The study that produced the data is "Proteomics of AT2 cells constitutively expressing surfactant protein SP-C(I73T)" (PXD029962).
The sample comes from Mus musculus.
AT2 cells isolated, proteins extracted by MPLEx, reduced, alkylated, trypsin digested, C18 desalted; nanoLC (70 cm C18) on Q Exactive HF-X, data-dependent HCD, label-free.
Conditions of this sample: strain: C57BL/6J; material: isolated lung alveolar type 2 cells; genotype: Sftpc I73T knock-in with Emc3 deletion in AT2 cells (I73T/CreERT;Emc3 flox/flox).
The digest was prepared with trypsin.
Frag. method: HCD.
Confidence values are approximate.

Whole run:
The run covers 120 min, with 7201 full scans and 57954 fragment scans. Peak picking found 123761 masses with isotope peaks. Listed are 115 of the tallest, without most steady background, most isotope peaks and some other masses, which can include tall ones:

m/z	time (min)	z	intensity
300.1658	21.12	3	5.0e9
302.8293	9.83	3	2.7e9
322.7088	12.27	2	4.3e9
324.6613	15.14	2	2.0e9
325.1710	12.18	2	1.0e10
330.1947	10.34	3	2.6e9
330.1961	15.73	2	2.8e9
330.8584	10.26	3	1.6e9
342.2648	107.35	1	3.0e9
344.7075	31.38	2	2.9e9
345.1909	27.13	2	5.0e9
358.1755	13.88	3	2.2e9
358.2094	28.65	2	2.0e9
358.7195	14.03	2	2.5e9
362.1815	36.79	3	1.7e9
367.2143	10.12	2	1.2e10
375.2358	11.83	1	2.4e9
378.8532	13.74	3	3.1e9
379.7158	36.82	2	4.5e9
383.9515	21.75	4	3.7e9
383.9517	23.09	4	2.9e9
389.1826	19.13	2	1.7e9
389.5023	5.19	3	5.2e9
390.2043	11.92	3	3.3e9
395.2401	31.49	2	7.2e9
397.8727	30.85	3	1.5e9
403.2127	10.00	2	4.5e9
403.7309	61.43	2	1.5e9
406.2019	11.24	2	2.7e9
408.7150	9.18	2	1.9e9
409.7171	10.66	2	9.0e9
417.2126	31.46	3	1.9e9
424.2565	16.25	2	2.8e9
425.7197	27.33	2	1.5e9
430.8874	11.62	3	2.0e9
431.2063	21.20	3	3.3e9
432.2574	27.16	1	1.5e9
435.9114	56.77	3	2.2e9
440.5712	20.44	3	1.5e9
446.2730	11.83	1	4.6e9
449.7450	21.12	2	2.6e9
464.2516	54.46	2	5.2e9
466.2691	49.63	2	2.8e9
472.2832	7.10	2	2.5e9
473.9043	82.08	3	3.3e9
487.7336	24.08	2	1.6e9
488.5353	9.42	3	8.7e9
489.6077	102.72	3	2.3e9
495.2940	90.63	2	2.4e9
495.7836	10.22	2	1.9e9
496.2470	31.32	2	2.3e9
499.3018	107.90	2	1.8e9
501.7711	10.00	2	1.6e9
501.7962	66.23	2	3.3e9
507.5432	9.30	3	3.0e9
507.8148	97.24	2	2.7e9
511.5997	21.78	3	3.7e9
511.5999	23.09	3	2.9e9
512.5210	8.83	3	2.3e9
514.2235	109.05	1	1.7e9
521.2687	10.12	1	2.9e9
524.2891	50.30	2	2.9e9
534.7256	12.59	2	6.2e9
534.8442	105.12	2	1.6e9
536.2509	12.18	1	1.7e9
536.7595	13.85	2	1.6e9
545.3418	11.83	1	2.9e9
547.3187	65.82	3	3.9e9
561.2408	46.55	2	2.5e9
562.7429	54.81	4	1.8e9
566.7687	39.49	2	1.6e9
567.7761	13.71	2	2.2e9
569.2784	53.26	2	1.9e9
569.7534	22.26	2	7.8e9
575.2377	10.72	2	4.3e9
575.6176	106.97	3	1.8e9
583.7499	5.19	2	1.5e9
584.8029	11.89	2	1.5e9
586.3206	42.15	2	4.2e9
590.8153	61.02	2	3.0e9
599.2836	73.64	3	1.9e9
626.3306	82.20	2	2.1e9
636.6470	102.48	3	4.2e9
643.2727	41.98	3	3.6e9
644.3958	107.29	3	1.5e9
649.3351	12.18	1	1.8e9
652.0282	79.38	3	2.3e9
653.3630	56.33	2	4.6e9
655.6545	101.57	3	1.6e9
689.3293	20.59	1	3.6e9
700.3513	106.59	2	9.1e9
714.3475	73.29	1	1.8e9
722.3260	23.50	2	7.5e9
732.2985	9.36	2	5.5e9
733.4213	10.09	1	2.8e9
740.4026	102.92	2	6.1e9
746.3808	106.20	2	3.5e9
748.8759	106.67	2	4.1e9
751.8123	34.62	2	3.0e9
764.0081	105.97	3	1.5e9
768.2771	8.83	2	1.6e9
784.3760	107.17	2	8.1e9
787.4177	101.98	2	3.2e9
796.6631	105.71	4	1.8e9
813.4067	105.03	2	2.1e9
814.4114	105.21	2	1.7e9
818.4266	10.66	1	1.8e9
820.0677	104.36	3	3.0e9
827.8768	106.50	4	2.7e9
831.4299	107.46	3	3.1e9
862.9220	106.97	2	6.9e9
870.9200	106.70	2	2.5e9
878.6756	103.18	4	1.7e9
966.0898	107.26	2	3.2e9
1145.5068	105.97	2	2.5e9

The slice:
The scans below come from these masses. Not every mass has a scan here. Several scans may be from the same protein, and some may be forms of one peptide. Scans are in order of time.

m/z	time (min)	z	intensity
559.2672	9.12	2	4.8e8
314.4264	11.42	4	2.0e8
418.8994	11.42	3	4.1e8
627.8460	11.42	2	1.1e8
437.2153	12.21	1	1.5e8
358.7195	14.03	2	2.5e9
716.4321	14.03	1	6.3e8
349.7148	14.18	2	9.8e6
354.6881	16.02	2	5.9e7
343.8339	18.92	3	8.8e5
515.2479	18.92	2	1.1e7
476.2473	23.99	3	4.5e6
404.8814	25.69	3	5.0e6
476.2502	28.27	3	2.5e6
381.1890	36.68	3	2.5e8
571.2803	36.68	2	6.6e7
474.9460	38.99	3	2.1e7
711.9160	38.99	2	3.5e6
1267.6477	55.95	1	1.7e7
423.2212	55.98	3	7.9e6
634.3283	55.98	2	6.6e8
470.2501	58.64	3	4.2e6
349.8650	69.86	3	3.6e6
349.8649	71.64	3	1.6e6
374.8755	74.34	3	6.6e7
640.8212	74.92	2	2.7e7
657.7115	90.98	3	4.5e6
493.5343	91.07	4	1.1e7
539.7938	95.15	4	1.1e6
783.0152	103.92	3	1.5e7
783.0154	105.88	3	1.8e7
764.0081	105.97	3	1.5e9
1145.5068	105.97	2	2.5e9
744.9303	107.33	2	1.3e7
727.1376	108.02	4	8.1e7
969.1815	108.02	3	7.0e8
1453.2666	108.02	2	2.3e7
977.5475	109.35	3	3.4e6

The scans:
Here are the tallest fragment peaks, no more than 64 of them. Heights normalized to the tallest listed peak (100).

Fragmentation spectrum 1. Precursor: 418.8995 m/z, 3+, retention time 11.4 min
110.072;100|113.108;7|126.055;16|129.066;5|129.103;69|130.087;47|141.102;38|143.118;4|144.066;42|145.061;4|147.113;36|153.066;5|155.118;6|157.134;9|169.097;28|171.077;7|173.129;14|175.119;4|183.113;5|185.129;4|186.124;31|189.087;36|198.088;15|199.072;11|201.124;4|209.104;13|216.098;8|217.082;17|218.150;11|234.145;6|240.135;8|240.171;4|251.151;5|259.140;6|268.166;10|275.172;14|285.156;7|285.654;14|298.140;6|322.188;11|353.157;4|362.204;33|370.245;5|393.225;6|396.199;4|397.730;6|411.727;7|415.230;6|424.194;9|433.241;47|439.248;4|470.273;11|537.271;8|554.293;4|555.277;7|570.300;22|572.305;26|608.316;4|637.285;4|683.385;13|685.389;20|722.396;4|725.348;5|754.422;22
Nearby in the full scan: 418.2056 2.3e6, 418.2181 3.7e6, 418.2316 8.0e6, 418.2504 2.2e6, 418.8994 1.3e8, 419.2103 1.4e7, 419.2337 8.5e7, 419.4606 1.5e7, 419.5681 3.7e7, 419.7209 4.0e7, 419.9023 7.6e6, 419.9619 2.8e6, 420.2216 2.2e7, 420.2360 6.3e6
Assigned peaks: 110.072 = immonium H | 129.103 = y1-H2O | 433.241 = y5 | 130.087 = y1-NH3 | 189.087 = a2 | 147.113 = y1 | 362.204 = y4 | 572.305 = b5 | 570.300 = y6 | 754.422 = y8 | 685.389 = b6 | 217.082 = b2 | 198.088 = internal ASG-H2O | 285.654 = y6(2+) | 275.172 = y3 | 209.104 = internal HA | 683.385 = y7 | 218.150 = y2 | 470.273 = y9(2+) | 322.188 = internal ALH | 199.072 = b2-H2O | 157.134 = internal AL-CO | 216.098 = internal ASG | 555.277 = b5-NH3 | 411.727 = b7(2+) | 298.140 = b3-H2O | 393.225 = internal ALHA | 415.230 = y5-H2O | 251.151 = internal LH | 370.245 = internal K(cam)AL | 129.066 = internal GA | 353.157 = internal HASG | 145.061 = internal SG | 201.124 = y2-NH3 | 554.293 = b5-H2O | 185.129 = internal AL
Putative peptide: DTVK(cam)ALHASGAK (high, 90%)

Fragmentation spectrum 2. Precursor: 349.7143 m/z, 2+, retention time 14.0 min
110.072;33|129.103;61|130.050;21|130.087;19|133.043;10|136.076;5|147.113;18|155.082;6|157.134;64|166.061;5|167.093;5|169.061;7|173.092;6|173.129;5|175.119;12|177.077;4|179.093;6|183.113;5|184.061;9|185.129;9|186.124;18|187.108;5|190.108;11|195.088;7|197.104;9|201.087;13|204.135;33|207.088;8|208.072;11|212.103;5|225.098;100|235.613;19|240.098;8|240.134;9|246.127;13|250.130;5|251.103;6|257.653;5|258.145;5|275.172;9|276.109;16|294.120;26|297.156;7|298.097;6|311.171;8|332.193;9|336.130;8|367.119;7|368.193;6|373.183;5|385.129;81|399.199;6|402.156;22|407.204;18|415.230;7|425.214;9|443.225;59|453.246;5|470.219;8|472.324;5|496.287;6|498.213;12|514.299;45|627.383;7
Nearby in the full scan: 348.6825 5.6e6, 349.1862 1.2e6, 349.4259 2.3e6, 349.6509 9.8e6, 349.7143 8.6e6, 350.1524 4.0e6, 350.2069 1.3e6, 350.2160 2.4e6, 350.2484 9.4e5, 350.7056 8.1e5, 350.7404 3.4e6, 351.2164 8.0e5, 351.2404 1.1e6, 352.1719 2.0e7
Assigned peaks: 157.134 = a2 | 129.103 = y1-H2O | 514.299 = y6 | 204.135 = y2 | 130.087 = y1-NH3 | 186.124 = y2-H2O | 147.113 = y1 | 185.129 = b2 | 275.172 = y3 | 332.193 = y4 | 240.134 = internal VT(-h2o)G | 311.171 = internal VT(-h2o)GA | 415.230 = y5 | 627.383 = y7 | 496.287 = y6-H2O | 257.653 = y6(2+) | 212.103 = internal T(-h2o)GA | 187.108 = y2-NH3 | 258.145 = y3-NH3
Putative peptide: ALVT(-h2o)GAGK (high, 90%)

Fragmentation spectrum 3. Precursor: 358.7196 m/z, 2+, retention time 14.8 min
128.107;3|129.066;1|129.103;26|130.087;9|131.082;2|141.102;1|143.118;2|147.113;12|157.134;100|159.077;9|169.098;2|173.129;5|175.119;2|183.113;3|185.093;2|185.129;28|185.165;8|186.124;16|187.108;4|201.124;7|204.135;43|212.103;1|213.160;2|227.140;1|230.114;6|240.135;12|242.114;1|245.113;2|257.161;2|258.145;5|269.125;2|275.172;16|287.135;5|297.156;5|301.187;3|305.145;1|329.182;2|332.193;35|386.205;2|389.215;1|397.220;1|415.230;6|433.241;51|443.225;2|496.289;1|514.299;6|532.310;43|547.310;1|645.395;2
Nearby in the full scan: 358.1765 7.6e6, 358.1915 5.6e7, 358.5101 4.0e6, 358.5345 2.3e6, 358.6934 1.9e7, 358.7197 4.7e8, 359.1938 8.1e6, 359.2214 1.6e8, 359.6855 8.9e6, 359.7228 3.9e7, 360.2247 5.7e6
Relative to scan 2, this peptide measures about 18.01 Da heavier. The peaks in common include scan 2's b2, y1, y2, y3 and y4. Shifted by that mass: scan 2's y5 to 433.241, y6 to 532.310, y7 to 645.395.
Assigned peaks: 157.134 = a2 | 433.241 = y5 | 204.135 = y2 | 532.310 = y6 | 332.193 = y4 | 185.129 = b2 | 129.103 = y1-H2O | 275.172 = y3 | 186.124 = y2-H2O | 147.113 = y1 | 130.087 = y1-NH3 | 159.077 = internal TG | 185.165 = internal LV-CO | 201.124 = internal VT | 514.299 = y6-H2O | 415.230 = y5-H2O | 230.114 = internal TGA | 287.135 = internal TGAG | 173.129 = internal VT-CO | 258.145 = y3-NH3 | 187.108 = y2-NH3 | 183.113 = internal VT-H2O | 329.182 = internal VTGA | 213.160 = internal LV | 645.395 = y7 | 131.082 = internal TG-CO | 257.161 = y3-H2O | 212.103 = internal TGA-H2O | 129.066 = internal GA
Putative peptide: ALVTGAGK (very high, 99%)

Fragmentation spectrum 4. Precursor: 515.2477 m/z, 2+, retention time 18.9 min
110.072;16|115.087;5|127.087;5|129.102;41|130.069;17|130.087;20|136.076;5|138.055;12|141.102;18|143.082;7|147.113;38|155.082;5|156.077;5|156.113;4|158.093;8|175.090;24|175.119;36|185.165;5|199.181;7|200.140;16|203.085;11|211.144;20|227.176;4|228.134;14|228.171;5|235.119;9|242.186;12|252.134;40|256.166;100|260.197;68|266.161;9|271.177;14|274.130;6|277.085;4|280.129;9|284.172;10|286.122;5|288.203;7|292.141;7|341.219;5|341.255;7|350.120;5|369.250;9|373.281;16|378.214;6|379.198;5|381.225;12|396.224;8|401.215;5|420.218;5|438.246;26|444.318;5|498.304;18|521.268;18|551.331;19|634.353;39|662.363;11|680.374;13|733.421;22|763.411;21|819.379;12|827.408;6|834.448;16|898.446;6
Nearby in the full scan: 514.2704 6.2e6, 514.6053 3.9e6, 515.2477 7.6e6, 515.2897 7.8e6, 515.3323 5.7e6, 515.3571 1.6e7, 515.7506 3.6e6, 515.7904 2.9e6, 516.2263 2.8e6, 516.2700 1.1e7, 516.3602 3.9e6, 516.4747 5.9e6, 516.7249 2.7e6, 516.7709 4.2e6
Assigned peaks: 129.102 = y1-H2O | 147.113 = y1 | 438.246 = y4 | 175.090 = a2 | 763.411 = y7-CH4SO | 130.087 = y1-NH3 | 551.331 = y5 | 834.448 = y8-CH4SO | 110.072 = immonium H | 680.374 = y6 | 381.225 = y3 | 819.379 = b8-CH4SO | 662.363 = y6-H2O | 203.085 = b2 | 284.172 = y2 | 266.161 = y2-H2O | 292.141 = internal GPH | 827.408 = y7 | 898.446 = y8 | 286.122 = b3-CH4SO | 350.120 = b3
Putative peptide: MAM(ox)ELGPHK (very high, 99%)

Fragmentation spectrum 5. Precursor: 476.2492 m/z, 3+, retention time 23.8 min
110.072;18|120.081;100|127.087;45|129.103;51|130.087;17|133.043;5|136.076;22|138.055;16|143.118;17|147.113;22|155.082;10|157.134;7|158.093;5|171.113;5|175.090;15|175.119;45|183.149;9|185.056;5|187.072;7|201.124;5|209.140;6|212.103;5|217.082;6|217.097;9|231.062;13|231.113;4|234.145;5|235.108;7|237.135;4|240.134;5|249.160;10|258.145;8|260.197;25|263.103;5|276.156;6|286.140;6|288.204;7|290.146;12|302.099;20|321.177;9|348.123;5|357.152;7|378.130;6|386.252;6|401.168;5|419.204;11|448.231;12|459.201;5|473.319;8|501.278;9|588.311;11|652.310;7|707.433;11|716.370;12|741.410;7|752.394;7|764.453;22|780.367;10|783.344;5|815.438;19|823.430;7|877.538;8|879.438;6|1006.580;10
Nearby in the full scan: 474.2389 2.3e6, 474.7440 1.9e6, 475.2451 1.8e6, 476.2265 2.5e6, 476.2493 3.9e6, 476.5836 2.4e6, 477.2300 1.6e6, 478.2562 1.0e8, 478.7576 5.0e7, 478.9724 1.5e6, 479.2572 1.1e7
Assigned peaks: 175.119 = y1 | 764.453 = y6 | 110.072 = immonium H | 175.090 = a2 | 707.433 = y5 | 1006.580 = y8 | 473.319 = y3 | 877.538 = y7 | 288.204 = y2 | 158.093 = y1-NH3
Putative peptide: AMAM(ox)ELGPHK(cam)IR (low, 55%) or AM(ox)AMELGPHK(cam)IR (very low, 15%)
Positional isomers that this scan does not fully resolve.

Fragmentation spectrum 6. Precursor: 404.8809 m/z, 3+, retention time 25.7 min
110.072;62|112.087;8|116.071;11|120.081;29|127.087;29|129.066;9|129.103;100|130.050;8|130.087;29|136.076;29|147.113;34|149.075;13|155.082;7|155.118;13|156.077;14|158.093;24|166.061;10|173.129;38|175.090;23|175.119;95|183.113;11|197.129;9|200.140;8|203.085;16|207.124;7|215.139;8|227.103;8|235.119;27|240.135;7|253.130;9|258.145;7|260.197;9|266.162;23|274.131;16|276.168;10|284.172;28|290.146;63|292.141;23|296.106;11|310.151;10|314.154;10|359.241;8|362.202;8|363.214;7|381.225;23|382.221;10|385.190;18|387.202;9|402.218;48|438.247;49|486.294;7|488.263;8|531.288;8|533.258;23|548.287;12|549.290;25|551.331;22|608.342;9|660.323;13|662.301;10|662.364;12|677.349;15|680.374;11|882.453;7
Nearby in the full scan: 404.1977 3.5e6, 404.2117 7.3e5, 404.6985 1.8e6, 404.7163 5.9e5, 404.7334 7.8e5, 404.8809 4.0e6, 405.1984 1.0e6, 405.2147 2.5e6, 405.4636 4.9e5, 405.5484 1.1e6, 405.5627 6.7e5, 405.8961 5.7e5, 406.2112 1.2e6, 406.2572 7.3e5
Against scan 4, the neutral mass is about 183.14 Da heavier. The peaks in common include scan 4's y1, y2, y3, y4, y5 and y6. Shifted by that mass: that scan's b3 to 533.258 (b5 here).
Assigned peaks: 129.103 = y1-H2O | 110.072 = immonium H | 438.247 = y4 | 402.218 = b4 | 147.113 = y1 | 130.087 = y1-NH3 | 284.172 = y2 | 533.258 = b5 | 381.225 = y3 | 266.162 = y2-H2O | 292.141 = internal GPH | 551.331 = y5 | 385.190 = b4-NH3 | 662.364 = y6-H2O | 680.374 = y6 | 183.113 = b2-NH3 | 276.168 = y5(2+) | 662.301 = b6 | 314.154 = b3-NH3 | 200.140 = b2 | 882.453 = y8 | 363.214 = y3-H2O
Putative peptide: KAMAMELGPHK (very high, 99%)

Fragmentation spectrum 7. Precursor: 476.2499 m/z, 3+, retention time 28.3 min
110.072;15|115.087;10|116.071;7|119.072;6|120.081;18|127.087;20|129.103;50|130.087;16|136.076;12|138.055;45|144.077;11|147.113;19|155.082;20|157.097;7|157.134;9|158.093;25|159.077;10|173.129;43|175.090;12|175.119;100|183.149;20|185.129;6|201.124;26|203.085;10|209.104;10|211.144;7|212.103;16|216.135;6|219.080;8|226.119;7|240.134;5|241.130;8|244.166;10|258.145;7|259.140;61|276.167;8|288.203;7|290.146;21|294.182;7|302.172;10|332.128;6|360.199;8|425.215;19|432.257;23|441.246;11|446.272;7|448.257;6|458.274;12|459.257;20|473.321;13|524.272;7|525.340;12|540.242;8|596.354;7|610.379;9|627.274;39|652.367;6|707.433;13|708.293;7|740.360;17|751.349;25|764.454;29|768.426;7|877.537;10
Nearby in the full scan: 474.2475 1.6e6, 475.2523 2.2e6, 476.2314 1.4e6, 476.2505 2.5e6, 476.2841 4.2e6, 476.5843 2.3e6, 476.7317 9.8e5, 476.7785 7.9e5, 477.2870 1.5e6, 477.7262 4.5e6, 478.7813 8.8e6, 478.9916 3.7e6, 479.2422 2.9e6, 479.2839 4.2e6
Assigned peaks: 175.119 = y1 | 764.454 = y6 | 158.093 = y1-NH3 | 110.072 = immonium H | 473.321 = y3 | 707.433 = y5 | 175.090 = a2 | 203.085 = b2 | 877.537 = y7 | 610.379 = y4 | 288.203 = y2
Putative peptide: AMAM(ox)ELGPHK(cam)IR (moderate, 70%) or AM(ox)AMELGPHK(cam)IR (very low, 20%)
Positional isomers that this scan does not fully resolve.

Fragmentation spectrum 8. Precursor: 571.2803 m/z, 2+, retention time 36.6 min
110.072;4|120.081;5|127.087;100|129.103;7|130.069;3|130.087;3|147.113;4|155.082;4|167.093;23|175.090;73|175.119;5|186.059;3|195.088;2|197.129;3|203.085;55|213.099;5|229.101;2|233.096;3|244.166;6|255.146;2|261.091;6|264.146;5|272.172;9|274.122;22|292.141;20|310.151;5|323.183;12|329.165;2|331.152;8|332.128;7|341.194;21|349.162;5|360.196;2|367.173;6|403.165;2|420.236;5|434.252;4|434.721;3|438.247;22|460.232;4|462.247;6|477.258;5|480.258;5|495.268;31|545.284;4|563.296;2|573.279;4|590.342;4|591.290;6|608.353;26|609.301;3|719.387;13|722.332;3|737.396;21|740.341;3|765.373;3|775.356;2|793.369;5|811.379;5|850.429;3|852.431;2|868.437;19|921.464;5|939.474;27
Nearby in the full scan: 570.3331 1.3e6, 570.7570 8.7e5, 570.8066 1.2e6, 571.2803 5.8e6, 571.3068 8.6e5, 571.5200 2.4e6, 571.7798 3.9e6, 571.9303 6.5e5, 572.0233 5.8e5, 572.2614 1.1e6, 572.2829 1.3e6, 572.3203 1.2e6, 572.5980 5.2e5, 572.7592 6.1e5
Assigned peaks: 127.087 = internal GP-CO | 175.090 = a2 | 203.085 = b2 | 495.268 = y4 | 939.474 = y8 | 608.353 = y5 | 438.247 = y3 | 274.122 = b3 | 341.194 = y2 | 737.396 = y6 | 292.141 = internal PH(cam) | 868.437 = y7 | 719.387 = y6-H2O | 323.183 = y2-H2O | 332.128 = internal AME | 129.103 = y1-H2O | 261.091 = internal ME | 462.247 = internal LGPH(cam) | 420.236 = y3-H2O | 477.258 = y4-H2O | 921.464 = y8-H2O | 264.146 = internal PH(cam)-CO | 349.162 = internal GPH(cam) | 147.113 = y1 | 110.072 = immonium H | 155.082 = internal GP | 233.096 = internal ME-CO | 130.087 = y1-NH3 | 434.721 = y7(2+) | 850.429 = y7-H2O | 360.196 = y6-H2O(2+)
Putative peptide: AMAMELGPH(cam)K (high, 90%)

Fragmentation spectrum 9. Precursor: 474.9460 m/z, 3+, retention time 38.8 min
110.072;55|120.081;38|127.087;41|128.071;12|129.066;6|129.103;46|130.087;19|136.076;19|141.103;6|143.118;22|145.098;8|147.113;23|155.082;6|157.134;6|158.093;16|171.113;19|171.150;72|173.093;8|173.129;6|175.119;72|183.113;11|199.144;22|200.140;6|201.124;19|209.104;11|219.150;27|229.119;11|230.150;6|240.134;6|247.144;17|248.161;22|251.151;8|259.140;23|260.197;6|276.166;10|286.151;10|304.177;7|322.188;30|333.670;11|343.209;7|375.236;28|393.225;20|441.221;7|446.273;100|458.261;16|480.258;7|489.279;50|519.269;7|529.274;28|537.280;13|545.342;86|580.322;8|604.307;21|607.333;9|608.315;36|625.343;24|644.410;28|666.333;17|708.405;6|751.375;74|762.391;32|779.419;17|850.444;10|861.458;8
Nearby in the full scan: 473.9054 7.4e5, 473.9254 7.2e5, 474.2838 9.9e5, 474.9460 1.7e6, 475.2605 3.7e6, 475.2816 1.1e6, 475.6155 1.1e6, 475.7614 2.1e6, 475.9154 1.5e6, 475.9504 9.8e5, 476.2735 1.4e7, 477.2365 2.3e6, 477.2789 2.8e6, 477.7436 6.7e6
Assigned peaks: 446.273 = y4 | 545.342 = y5 | 175.119 = y1 | 171.150 = internal VV-CO | 110.072 = immonium H | 489.279 = b10(2+) | 608.315 = b7 | 762.391 = b8-NH3 | 322.188 = b3 | 375.236 = y3 | 644.410 = y6 | 259.140 = y2-NH3 | 143.118 = internal VA-CO | 199.144 = internal VV | 393.225 = b4 | 201.124 = internal VT | 171.113 = internal VA | 779.419 = b8 | 158.093 = y1-NH3 | 537.280 = b6 | 209.104 = internal HA | 183.113 = internal VT-H2O | 276.166 = y2 | 251.151 = internal LH | 580.322 = a7 | 861.458 = b9-NH3 | 480.258 = b5 | 304.177 = b3-H2O | 519.269 = b6-H2O | 173.129 = internal VT-CO | 129.066 = internal GA | 157.134 = a2
Putative peptide: ALHASGAK(carb)VVAVTR (high, 90%)

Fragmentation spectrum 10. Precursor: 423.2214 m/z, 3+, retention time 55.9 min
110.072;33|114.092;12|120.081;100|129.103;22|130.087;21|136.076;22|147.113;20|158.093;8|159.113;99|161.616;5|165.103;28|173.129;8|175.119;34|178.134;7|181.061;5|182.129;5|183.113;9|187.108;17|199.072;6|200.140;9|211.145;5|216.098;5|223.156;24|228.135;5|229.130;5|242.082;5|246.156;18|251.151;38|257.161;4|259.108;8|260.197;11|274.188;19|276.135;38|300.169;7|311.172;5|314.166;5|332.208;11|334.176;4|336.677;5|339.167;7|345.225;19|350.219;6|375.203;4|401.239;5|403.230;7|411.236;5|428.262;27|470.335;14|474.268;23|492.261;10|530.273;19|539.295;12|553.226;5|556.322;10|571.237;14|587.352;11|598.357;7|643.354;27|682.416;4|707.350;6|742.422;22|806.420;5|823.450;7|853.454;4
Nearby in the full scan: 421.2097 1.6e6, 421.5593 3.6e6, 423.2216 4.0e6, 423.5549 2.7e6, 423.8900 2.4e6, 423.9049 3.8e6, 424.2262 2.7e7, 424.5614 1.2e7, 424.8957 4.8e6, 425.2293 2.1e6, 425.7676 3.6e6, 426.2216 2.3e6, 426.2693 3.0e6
Assigned peaks: 120.081 = immonium F | 159.113 = a2 | 175.119 = y1 | 428.262 = y4-CH4SO | 643.354 = y6-CH4SO | 742.422 = y7-CH4SO | 345.225 = y3 | 246.156 = y2 | 187.108 = b2 | 556.322 = y5-CH4SO | 492.261 = y4 | 158.093 = y1-NH3 | 707.350 = y6 | 229.130 = y2-NH3 | 806.420 = y7 | 334.176 = b3 | 375.203 = internal VFQ
Putative peptide: SVFQVSQM(ox)VAR (very high, 99%)

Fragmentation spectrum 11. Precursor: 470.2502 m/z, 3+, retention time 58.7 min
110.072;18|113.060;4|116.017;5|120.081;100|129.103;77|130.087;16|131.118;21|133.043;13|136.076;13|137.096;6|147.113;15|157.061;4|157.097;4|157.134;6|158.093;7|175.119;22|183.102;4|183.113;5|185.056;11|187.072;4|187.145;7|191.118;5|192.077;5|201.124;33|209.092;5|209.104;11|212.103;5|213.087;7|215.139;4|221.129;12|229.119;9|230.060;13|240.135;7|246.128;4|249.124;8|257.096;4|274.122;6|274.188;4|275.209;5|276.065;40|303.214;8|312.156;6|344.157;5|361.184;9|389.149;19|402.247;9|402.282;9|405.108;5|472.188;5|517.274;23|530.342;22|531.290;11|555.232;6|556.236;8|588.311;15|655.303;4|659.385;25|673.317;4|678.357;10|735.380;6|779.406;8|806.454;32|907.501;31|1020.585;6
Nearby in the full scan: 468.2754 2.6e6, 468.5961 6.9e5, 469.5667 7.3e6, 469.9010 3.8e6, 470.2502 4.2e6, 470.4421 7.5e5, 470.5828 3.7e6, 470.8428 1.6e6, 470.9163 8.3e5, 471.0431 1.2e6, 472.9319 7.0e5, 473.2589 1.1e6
Assigned peaks: 120.081 = immonium F | 129.103 = y1-H2O | 806.454 = y6 | 907.501 = y7 | 659.385 = y5 | 530.342 = y4 | 389.149 = b3 | 130.087 = y1-NH3 | 147.113 = y1 | 133.043 = immonium C(cam) | 402.282 = y3 | 303.214 = y2 | 1020.585 = y8 | 274.122 = b2 | 246.128 = a2
Putative peptide: LC(cam)DLTFEQVRK (very high, 99%)

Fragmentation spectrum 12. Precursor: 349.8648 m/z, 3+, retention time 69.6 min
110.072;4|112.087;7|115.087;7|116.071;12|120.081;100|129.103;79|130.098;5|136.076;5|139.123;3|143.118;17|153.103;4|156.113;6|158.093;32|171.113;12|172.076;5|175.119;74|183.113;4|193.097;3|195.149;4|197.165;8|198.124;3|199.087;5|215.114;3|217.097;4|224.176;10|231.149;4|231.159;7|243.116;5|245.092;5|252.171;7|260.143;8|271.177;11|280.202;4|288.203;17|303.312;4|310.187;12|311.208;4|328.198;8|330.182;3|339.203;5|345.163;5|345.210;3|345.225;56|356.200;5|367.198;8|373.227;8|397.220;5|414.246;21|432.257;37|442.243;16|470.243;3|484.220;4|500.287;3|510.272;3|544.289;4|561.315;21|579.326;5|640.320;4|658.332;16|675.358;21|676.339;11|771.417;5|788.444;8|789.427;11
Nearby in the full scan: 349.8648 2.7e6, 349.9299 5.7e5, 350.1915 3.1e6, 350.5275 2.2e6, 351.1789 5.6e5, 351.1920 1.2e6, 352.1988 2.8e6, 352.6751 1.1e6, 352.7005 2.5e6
Assigned peaks: -
Putative peptide: no confident match

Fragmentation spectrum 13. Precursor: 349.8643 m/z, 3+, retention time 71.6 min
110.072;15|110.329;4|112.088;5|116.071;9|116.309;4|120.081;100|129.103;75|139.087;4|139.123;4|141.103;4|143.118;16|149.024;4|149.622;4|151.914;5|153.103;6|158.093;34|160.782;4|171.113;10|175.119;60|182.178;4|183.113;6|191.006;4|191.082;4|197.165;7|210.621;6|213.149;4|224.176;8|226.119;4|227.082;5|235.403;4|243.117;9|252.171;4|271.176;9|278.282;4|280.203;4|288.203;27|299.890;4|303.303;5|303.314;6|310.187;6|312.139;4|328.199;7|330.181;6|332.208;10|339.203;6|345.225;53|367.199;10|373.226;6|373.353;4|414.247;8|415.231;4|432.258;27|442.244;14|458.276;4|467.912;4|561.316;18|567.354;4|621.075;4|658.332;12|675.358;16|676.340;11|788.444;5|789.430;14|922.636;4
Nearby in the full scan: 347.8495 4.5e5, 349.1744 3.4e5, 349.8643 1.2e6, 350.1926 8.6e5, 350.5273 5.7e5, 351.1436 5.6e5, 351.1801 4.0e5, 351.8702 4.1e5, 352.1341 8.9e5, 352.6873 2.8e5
Assigned peaks: -
Putative peptide: unidentified

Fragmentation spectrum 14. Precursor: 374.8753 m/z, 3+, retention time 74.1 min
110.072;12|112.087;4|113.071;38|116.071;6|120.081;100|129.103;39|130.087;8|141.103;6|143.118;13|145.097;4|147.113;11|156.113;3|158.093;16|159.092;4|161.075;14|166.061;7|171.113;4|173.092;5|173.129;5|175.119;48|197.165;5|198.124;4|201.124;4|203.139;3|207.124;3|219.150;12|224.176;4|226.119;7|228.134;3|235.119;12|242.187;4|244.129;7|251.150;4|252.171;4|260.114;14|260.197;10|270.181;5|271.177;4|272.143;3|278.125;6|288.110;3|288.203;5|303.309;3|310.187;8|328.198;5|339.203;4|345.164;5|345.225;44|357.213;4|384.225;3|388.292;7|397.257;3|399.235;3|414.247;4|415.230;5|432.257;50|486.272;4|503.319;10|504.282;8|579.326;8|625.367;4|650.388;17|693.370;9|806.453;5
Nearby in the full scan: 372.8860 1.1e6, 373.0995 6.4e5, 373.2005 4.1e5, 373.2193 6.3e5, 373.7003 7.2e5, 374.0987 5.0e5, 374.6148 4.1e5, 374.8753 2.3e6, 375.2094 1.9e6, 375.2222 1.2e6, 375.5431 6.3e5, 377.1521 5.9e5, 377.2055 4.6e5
Assigned peaks: 120.081 = immonium F | 432.257 = y4 | 175.119 = y1 | 345.225 = y3 | 158.093 = y1-NH3 | 161.075 = a1 | 143.118 = internal GL-CO | 693.370 = y6 | 579.326 = y5 | 288.203 = y2 | 328.198 = y3-NH3 | 806.453 = y7 | 415.230 = y4-NH3 | 171.113 = internal GL | 271.177 = y2-NH3 | 242.187 = internal KL | 112.087 = immonium R-NH3 | 414.247 = y4-H2O | 228.134 = internal LN
Putative peptide: (cam)-MKLNFSGLR (very low, 35%) or MK(cam)LNFSGLR (very low, 35%)
Positional isomers that this scan does not fully resolve.

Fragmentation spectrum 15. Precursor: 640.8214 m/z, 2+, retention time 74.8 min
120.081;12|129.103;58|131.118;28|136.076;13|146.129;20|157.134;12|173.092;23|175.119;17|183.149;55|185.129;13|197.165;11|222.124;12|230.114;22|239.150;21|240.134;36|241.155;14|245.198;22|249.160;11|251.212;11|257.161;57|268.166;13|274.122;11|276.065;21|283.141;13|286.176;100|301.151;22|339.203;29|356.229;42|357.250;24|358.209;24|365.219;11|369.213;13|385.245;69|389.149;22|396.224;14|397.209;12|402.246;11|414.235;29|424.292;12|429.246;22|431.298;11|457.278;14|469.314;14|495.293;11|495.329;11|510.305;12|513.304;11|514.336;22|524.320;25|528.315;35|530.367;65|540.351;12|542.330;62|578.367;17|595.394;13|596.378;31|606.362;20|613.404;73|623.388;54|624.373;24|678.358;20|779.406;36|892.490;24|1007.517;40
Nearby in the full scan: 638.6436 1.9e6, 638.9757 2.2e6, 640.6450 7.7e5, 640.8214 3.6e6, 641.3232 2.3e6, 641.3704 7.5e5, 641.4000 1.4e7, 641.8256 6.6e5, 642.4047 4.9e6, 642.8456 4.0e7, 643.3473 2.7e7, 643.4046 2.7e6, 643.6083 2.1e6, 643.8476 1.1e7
Compared with scan 11, the neutral mass is about 128.10 Da lighter. Shared peaks include that scan's b2 and b3. Shifted by that mass: scan 11's y2 to 175.119 (y1 here), y4 to 402.246 (y3 here), y6 to 678.358 (y5 here), y7 to 779.406 (y6 here), y8 to 892.490 (y7 here).
Assigned peaks: 257.161 = y2-NH3 | 1007.517 = y8 | 779.406 = y6 | 892.490 = y7 | 389.149 = b3 | 678.358 = y5 | 175.119 = y1 | 120.081 = immonium F | 274.122 = b2 | 402.246 = y3
Putative peptide: LC(cam)DLTFEQVR (very high, 99%)

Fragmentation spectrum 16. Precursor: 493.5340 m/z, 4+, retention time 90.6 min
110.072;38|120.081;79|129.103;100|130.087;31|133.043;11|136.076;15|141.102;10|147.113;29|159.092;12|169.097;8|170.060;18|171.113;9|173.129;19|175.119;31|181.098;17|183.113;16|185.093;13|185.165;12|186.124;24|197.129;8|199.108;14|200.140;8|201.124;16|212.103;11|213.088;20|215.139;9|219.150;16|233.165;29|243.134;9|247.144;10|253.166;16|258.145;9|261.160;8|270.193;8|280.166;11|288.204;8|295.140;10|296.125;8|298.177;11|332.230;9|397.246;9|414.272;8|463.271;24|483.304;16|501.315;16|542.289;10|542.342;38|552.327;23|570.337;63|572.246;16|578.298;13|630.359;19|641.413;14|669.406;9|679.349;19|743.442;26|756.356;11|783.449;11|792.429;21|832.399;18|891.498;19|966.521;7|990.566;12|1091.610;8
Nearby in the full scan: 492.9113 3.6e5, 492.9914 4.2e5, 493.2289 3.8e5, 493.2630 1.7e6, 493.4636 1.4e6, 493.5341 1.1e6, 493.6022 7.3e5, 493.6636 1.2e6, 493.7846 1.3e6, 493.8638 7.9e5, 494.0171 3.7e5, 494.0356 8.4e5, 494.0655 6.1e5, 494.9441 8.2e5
Assigned peaks: 129.103 = y1-H2O | 570.337 = b5 | 542.342 = a5 | 130.087 = y1-NH3 | 147.113 = y1 | 463.271 = y4 | 552.327 = b5-H2O | 792.429 = y7 | 679.349 = y6 | 891.498 = y8 | 483.304 = b4 | 253.166 = b2-NH3 | 641.413 = a6 | 578.298 = y5 | 990.566 = y9 | 783.449 = b7 | 298.177 = internal PTV | 280.166 = internal PTV-H2O | 669.406 = b6 | 397.246 = internal PTVV | 332.230 = y3 | 1091.610 = y10 | 270.193 = b2
Putative peptide: IRVNSVNPTVVLTDMGKK (very high, 99%)

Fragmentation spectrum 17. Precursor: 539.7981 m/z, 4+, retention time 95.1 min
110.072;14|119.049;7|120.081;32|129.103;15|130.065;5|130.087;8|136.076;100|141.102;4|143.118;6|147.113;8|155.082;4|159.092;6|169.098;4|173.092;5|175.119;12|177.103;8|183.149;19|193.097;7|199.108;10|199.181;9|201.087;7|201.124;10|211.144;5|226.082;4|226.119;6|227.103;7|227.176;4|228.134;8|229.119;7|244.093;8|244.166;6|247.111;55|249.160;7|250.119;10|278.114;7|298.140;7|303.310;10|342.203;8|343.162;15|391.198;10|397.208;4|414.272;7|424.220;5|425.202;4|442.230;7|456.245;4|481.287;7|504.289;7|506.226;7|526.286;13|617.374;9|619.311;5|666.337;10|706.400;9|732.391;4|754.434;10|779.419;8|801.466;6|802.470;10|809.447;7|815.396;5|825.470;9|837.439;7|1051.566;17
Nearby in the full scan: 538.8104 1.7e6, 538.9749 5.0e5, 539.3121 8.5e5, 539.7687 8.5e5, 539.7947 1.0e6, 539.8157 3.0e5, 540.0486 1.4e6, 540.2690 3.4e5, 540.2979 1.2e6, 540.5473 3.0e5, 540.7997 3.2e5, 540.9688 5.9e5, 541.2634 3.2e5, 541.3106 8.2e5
Assigned peaks: 136.076 = immonium Y | 1051.566 = y9 | 343.162 = internal DIN | 110.072 = immonium H | 526.286 = y9(2+) | 175.119 = y1 | 391.198 = internal INY | 754.434 = y6 | 199.181 = a2 | 825.470 = y7 | 617.374 = y5 | 342.203 = b3 | 298.140 = internal PEA | 506.226 = internal DINY | 504.289 = y4 | 456.245 = internal IDIN | 227.176 = b2 | 732.391 = b6
Putative peptide: IIDINYYPIPEAHLSNKR (high, 90%)

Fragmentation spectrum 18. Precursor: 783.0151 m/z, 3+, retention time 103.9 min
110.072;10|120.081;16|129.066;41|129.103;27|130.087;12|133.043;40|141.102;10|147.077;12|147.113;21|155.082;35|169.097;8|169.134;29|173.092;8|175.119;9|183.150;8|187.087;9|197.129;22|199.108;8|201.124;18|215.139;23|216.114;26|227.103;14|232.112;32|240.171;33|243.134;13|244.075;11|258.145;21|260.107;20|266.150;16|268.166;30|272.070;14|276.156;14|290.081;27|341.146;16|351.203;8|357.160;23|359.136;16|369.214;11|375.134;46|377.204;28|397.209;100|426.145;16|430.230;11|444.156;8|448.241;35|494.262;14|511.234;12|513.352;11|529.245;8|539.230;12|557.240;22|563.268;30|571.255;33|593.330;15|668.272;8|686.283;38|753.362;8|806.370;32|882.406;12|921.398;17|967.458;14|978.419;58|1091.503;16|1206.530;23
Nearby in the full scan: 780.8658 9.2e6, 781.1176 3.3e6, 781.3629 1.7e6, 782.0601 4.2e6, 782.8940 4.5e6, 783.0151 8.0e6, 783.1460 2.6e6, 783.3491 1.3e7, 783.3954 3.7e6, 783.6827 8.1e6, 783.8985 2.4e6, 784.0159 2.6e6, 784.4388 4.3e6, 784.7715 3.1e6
Assigned peaks: 397.209 = internal PGIE | 978.419 = y8 | 375.134 = internal C(cam)VD | 133.043 = immonium C(cam) | 686.283 = b6 | 448.241 = y4 | 571.255 = internal PVC(cam)VD | 268.166 = internal PGI | 563.268 = y5 | 377.204 = y3 | 129.103 = y1-H2O | 290.081 = b2 | 216.114 = y4-NH3(2+) | 1206.530 = y10 | 357.160 = internal PVC(cam) | 557.240 = b5 | 147.113 = y1 | 258.145 = y2-H2O | 921.398 = y7 | 426.145 = b4-H2O | 1091.503 = y9 | 359.136 = a3 | 593.330 = internal PGIEPV | 272.070 = b2-H2O | 276.156 = y2 | 494.262 = internal PGIEP | 130.087 = y1-NH3 | 882.406 = b8 | 539.230 = b5-H2O | 430.230 = y4-H2O | 668.272 = b6-H2O | 444.156 = b4 | 529.245 = a5
Putative peptide: EC(cam)PGIEPVC(cam)VDLGD(cam)WDATEK (very low, 30%) or EC(cam)PGIEPVC(cam)VDLGDWD(cam)ATEK (very low, 20%)
Positional isomers that this scan does not fully resolve.

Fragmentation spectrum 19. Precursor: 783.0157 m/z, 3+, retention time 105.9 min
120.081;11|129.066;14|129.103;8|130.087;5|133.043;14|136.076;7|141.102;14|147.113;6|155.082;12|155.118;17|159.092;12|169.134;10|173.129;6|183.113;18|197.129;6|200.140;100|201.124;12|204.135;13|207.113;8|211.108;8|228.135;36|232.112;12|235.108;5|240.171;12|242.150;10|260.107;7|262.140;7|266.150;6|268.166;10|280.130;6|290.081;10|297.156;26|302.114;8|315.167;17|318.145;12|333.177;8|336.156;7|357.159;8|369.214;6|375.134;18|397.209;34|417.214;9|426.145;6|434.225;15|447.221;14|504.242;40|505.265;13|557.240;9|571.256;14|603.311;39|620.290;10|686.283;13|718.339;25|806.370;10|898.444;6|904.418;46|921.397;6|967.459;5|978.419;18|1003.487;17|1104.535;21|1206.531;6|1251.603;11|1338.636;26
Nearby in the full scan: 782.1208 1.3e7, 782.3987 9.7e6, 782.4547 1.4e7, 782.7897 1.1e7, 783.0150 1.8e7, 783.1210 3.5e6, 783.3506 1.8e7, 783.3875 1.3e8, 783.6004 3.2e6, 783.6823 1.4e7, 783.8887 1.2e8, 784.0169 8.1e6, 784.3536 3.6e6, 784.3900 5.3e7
Assigned peaks: 978.419 = y8 | 315.167 = y2-H2O | 434.225 = y3 | 133.043 = immonium C(cam) | 505.265 = y4 | 686.283 = b6 | 159.092 = immonium W | 620.290 = y5 | 290.081 = b2 | 806.370 = y6 | 557.240 = b5 | 129.103 = y1-H2O | 333.177 = y2 | 921.397 = y7 | 1206.531 = y10 | 426.145 = b4-H2O | 147.113 = y1 | 130.087 = y1-NH3
Putative peptide: EC(cam)PGIEPVC(cam)VDLGDWDATE(cam)K (moderate, 70%) or EC(cam)PGIEPVC(cam)VDLGDWDATEK(cam) (very low, 5%)
Positional isomers that this scan does not fully resolve.

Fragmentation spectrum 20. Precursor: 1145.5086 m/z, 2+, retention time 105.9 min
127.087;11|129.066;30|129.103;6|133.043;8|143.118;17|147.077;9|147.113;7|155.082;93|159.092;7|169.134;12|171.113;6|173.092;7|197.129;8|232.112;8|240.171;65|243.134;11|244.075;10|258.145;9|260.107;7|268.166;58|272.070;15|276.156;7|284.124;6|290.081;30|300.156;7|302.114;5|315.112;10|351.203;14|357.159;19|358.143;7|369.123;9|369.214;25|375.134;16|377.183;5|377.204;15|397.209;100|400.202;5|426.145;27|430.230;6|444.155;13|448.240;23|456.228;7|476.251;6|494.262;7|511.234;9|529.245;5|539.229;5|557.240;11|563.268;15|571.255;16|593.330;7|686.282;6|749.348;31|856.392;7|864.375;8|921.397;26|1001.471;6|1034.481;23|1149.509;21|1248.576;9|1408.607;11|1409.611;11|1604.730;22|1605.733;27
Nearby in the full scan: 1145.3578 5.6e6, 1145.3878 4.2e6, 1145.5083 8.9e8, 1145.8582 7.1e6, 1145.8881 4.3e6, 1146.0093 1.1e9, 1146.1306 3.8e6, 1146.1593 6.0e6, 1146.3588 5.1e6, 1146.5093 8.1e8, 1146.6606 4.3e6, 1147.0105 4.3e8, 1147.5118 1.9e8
Assigned peaks: 397.209 = internal PGIE | 268.166 = internal PGI | 749.348 = y6 | 290.081 = b2 | 426.145 = b4-H2O | 1605.733 = y14 13C | 921.397 = y8 | 448.240 = y4 | 1034.481 = y9 | 1604.730 = y14 | 1149.509 = y10 | 357.159 = internal PVC(cam) | 375.134 = internal C(cam)VD | 571.255 = internal PVC(cam)VD | 272.070 = b2-H2O | 377.204 = y3 | 563.268 = y5 | 444.155 = b4 | 1409.611 = y12 13C | 1408.607 = y12 | 557.240 = b5 | 315.112 = internal C(cam)PG | 1248.576 = y11 | 369.123 = b3-H2O | 258.145 = y2-H2O | 133.043 = immonium C(cam) | 864.375 = y7 | 159.092 = immonium W | 147.113 = y1 | 494.262 = internal PGIEP | 456.228 = internal PVC(cam)V | 276.156 = y2 | 300.156 = internal GIE | 593.330 = internal PGIEPV | 430.230 = y4-H2O | 129.103 = y1-H2O | 686.282 = b6 | 539.229 = b5-H2O | 529.245 = a5
Putative peptide: EC(cam)PGIEPVC(cam)VDLGDWDATEK (very high, 99%)

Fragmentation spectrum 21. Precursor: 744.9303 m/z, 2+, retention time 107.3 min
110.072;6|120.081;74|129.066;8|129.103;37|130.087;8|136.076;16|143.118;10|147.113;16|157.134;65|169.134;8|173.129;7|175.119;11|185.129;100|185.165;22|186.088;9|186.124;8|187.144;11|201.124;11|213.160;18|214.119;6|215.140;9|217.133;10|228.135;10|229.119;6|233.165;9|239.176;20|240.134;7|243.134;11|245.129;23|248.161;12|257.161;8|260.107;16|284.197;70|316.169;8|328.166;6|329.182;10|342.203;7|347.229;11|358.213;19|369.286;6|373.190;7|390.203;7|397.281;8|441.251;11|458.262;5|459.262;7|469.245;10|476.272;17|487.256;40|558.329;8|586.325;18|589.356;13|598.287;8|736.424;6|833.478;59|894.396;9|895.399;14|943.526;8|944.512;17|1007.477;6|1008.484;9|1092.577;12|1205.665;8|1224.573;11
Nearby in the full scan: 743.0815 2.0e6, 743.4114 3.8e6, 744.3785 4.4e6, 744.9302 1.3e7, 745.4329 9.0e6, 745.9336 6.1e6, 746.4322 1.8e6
Assigned peaks: 185.129 = b2 | 120.081 = immonium F | 284.197 = b3 | 157.134 = a2 | 833.478 = y7 | 487.256 = internal PFLE | 129.103 = y1-H2O | 245.129 = internal PF | 185.165 = internal LV-CO | 358.213 = internal PFL | 586.325 = internal PFLEV | 213.160 = internal LV | 476.272 = y4 | 944.512 = y8-NH3 | 260.107 = internal MQ | 147.113 = y1 | 589.356 = y5 | 1092.577 = y9 | 248.161 = y2 | 201.124 = internal VT | 243.134 = internal LE | 347.229 = y3 | 217.133 = internal PF-CO | 215.140 = internal LE-CO | 943.526 = y8-H2O | 397.281 = b4 | 1205.665 = y10 | 130.087 = y1-NH3 | 390.203 = internal FLE | 173.129 = internal VT-CO | 373.190 = internal IMQ | 342.203 = internal LEV | 736.424 = y6 | 229.119 = internal EV | 369.286 = a4 | 458.262 = y4-H2O
Putative peptide: ALVIMQPFLEVTK (very high, 99%)

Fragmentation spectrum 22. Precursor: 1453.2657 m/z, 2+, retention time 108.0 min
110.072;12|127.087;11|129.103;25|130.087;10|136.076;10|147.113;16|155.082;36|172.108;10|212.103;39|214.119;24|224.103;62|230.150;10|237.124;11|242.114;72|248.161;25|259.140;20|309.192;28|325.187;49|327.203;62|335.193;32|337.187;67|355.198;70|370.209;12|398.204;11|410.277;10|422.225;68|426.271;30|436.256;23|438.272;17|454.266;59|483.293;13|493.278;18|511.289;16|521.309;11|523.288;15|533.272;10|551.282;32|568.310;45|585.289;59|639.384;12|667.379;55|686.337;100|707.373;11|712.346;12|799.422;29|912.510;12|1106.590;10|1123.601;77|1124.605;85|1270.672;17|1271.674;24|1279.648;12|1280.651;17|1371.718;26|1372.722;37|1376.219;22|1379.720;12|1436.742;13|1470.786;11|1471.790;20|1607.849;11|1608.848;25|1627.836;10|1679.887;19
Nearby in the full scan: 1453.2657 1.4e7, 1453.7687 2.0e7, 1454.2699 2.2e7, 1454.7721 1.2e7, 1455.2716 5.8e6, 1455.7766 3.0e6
Assigned peaks: 686.337 = y6 | 1124.605 = y10 13C | 1123.601 = y10 | 242.114 = internal PGS | 355.198 = internal PGSI | 422.225 = y4 | 327.203 = internal IVN | 224.103 = internal PGS-H2O | 585.289 = y5 | 454.266 = internal PGSIV | 325.187 = internal PNL | 568.310 = internal PGSIVN | 1372.722 = y12 13C | 335.193 = y3 | 426.271 = internal IVNV | 799.422 = y7 | 1371.718 = y12 | 129.103 = a2 | 248.161 = y2 | 1271.674 = y11 13C | 1471.790 = y13 13C | 493.278 = b6-H2O | 1270.672 = y11 | 438.272 = internal PNLI | 147.113 = y1 | 511.289 = b6 | 483.293 = a6 | 110.072 = immonium H | 912.510 = y8 | 370.209 = a5 | 1607.849 = y14 | 1470.786 = y13 | 707.373 = b8-NH3 | 398.204 = b5 | 136.076 = immonium Y | 130.087 = y1-NH3 | 230.150 = y2-H2O
Putative peptide: GVPGSIVNVSSMVAHVTFPNLITYSSTK (very high, 98%)

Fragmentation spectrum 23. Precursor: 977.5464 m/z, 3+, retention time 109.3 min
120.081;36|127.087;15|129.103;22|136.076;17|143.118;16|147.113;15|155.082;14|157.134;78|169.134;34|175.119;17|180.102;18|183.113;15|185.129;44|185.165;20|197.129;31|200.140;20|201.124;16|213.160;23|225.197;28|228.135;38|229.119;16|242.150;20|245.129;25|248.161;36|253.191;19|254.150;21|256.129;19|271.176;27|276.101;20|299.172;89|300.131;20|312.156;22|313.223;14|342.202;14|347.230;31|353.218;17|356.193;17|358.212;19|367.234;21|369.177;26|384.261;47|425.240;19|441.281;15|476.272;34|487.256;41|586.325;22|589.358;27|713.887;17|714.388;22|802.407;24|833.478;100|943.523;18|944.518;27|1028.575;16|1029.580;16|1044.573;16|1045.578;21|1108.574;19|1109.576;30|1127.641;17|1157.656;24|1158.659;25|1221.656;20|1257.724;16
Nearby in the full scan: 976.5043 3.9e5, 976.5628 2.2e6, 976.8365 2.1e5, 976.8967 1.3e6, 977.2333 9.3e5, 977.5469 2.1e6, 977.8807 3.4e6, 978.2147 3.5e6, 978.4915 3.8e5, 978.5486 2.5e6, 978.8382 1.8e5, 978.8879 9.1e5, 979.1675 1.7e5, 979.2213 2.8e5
Relative to scan 21, the neutral mass is about 1441.77 Da heavier. Recurring here: that scan's b2, y1, y2, y3, y4, y5 and y7.
Assigned peaks: 833.478 = y7 | 299.172 = b4 | 157.134 = a2 | 185.129 = b2 | 487.256 = internal PFLE | 228.135 = internal LGG | 120.081 = immonium F | 248.161 = y2 | 476.272 = y4 | 347.230 = y3 | 589.358 = y5 | 271.176 = a4 | 944.518 = y8-NH3 | 1158.659 = y10-CH4SO 13C | 1157.656 = y10-CH4SO | 802.407 = b9 | 129.103 = y1-H2O | 586.325 = internal PFLEV | 367.234 = internal IGPV | 254.150 = internal GPV | 242.150 = b3 | 300.131 = internal NNA | 1221.656 = y10 | 358.212 = internal PFL | 1108.574 = y9 | 943.523 = y8-H2O | 1127.641 = b12 | 1029.580 = b11 13C | 1044.573 = y9-CH4SO | 1028.575 = b11 | 147.113 = y1 | 342.202 = internal LEV
Putative peptide: ALGGIGPVDLLVNNAALVIM(ox)QPFLEVTK with a sodium ion in place of a proton (+21.982 Da); the site is not settled (high, 90%)

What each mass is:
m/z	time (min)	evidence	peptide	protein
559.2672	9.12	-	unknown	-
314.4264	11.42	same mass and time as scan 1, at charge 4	DTVK(cam)ALHASGAK	Cbr2
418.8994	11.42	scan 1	DTVK(cam)ALHASGAK	Cbr2
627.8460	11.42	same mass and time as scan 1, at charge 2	DTVK(cam)ALHASGAK	Cbr2
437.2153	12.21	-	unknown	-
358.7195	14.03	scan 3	ALVTGAGK	Cbr2 (or a close relative)
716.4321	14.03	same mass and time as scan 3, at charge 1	ALVTGAGK	Cbr2 (or a close relative)
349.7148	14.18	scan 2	ALVT(-h2o)GAGK	Cbr2 (or a close relative)
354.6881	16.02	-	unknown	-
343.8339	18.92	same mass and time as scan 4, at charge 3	MAM(ox)ELGPHK	Cbr2
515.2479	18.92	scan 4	MAM(ox)ELGPHK	Cbr2
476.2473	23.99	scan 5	AMAM(ox)ELGPHK(cam)IR (uncertain)	Cbr2, if the peptide is right
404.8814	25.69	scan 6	KAMAMELGPHK	Cbr2
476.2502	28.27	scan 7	AMAM(ox)ELGPHK(cam)IR (site uncertain)	Cbr2
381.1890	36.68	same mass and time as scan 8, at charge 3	AMAMELGPH(cam)K	Cbr2
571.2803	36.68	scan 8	AMAMELGPH(cam)K	Cbr2
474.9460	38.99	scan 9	ALHASGAK(carb)VVAVTR	Cbr2
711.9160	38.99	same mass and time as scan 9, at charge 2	ALHASGAK(carb)VVAVTR	Cbr2
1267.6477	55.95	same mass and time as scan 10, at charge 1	SVFQVSQM(ox)VAR	Cbr2
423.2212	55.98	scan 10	SVFQVSQM(ox)VAR	Cbr2
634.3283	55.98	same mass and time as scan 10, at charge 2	SVFQVSQM(ox)VAR	Cbr2
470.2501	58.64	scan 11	LC(cam)DLTFEQVRK	Gde1
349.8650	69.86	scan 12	unknown	-
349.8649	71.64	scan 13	unknown	-
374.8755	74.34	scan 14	(cam)-MKLNFSGLR (only a guess)	Cbr2, if the peptide is right
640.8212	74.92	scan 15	LC(cam)DLTFEQVR	Gde1
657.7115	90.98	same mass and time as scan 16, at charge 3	IRVNSVNPTVVLTDMGKK	Cbr2
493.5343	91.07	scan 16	IRVNSVNPTVVLTDMGKK	Cbr2
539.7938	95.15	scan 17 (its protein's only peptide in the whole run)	IIDINYYPIPEAHLSNKR	Rrm1 (rests on one peptide)
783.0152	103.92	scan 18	EC(cam)PGIEPVC(cam)VDLGD(cam)WDATEK (only a guess)	Cbr2, if the peptide is right
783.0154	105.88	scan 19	EC(cam)PGIEPVC(cam)VDLGDWDATE(cam)K (uncertain)	Cbr2, if the peptide is right
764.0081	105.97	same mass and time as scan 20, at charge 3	EC(cam)PGIEPVC(cam)VDLGDWDATEK	Cbr2
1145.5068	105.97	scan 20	EC(cam)PGIEPVC(cam)VDLGDWDATEK	Cbr2
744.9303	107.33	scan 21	ALVIMQPFLEVTK	Cbr2
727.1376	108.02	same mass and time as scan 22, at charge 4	GVPGSIVNVSSMVAHVTFPNLITYSSTK	Cbr2
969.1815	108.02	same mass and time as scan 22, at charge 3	GVPGSIVNVSSMVAHVTFPNLITYSSTK	Cbr2
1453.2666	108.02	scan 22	GVPGSIVNVSSMVAHVTFPNLITYSSTK	Cbr2
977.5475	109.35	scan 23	ALGGIGPVDLLVNNAALVIM(ox)QPFLEVTK with a sodium ion in place of a proton (+21.982 Da); the site is not settled	Cbr2

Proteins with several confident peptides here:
- Scans 1, 2, 3, 4, 6, 7, 8, 9, 10, 16, 20, 21, 22 and 23: 13 peptides of Carbonyl reductase [NADPH] 2 (Cbr2, P08074). These scans cover residues 10-17, 22-39, 50-97, 110-120, 126-153 and 161-189 of its 244 residues. 1 of the peptides could also come from a close relative. Scans 5, 14, 18 and 19 may belong here too.
- Scans 11 and 15: 2 peptides of Glycerophosphodiester phosphodiesterase 1 (Gde1, Q9JL56). These scans cover residues 126-136 of its 331 residues.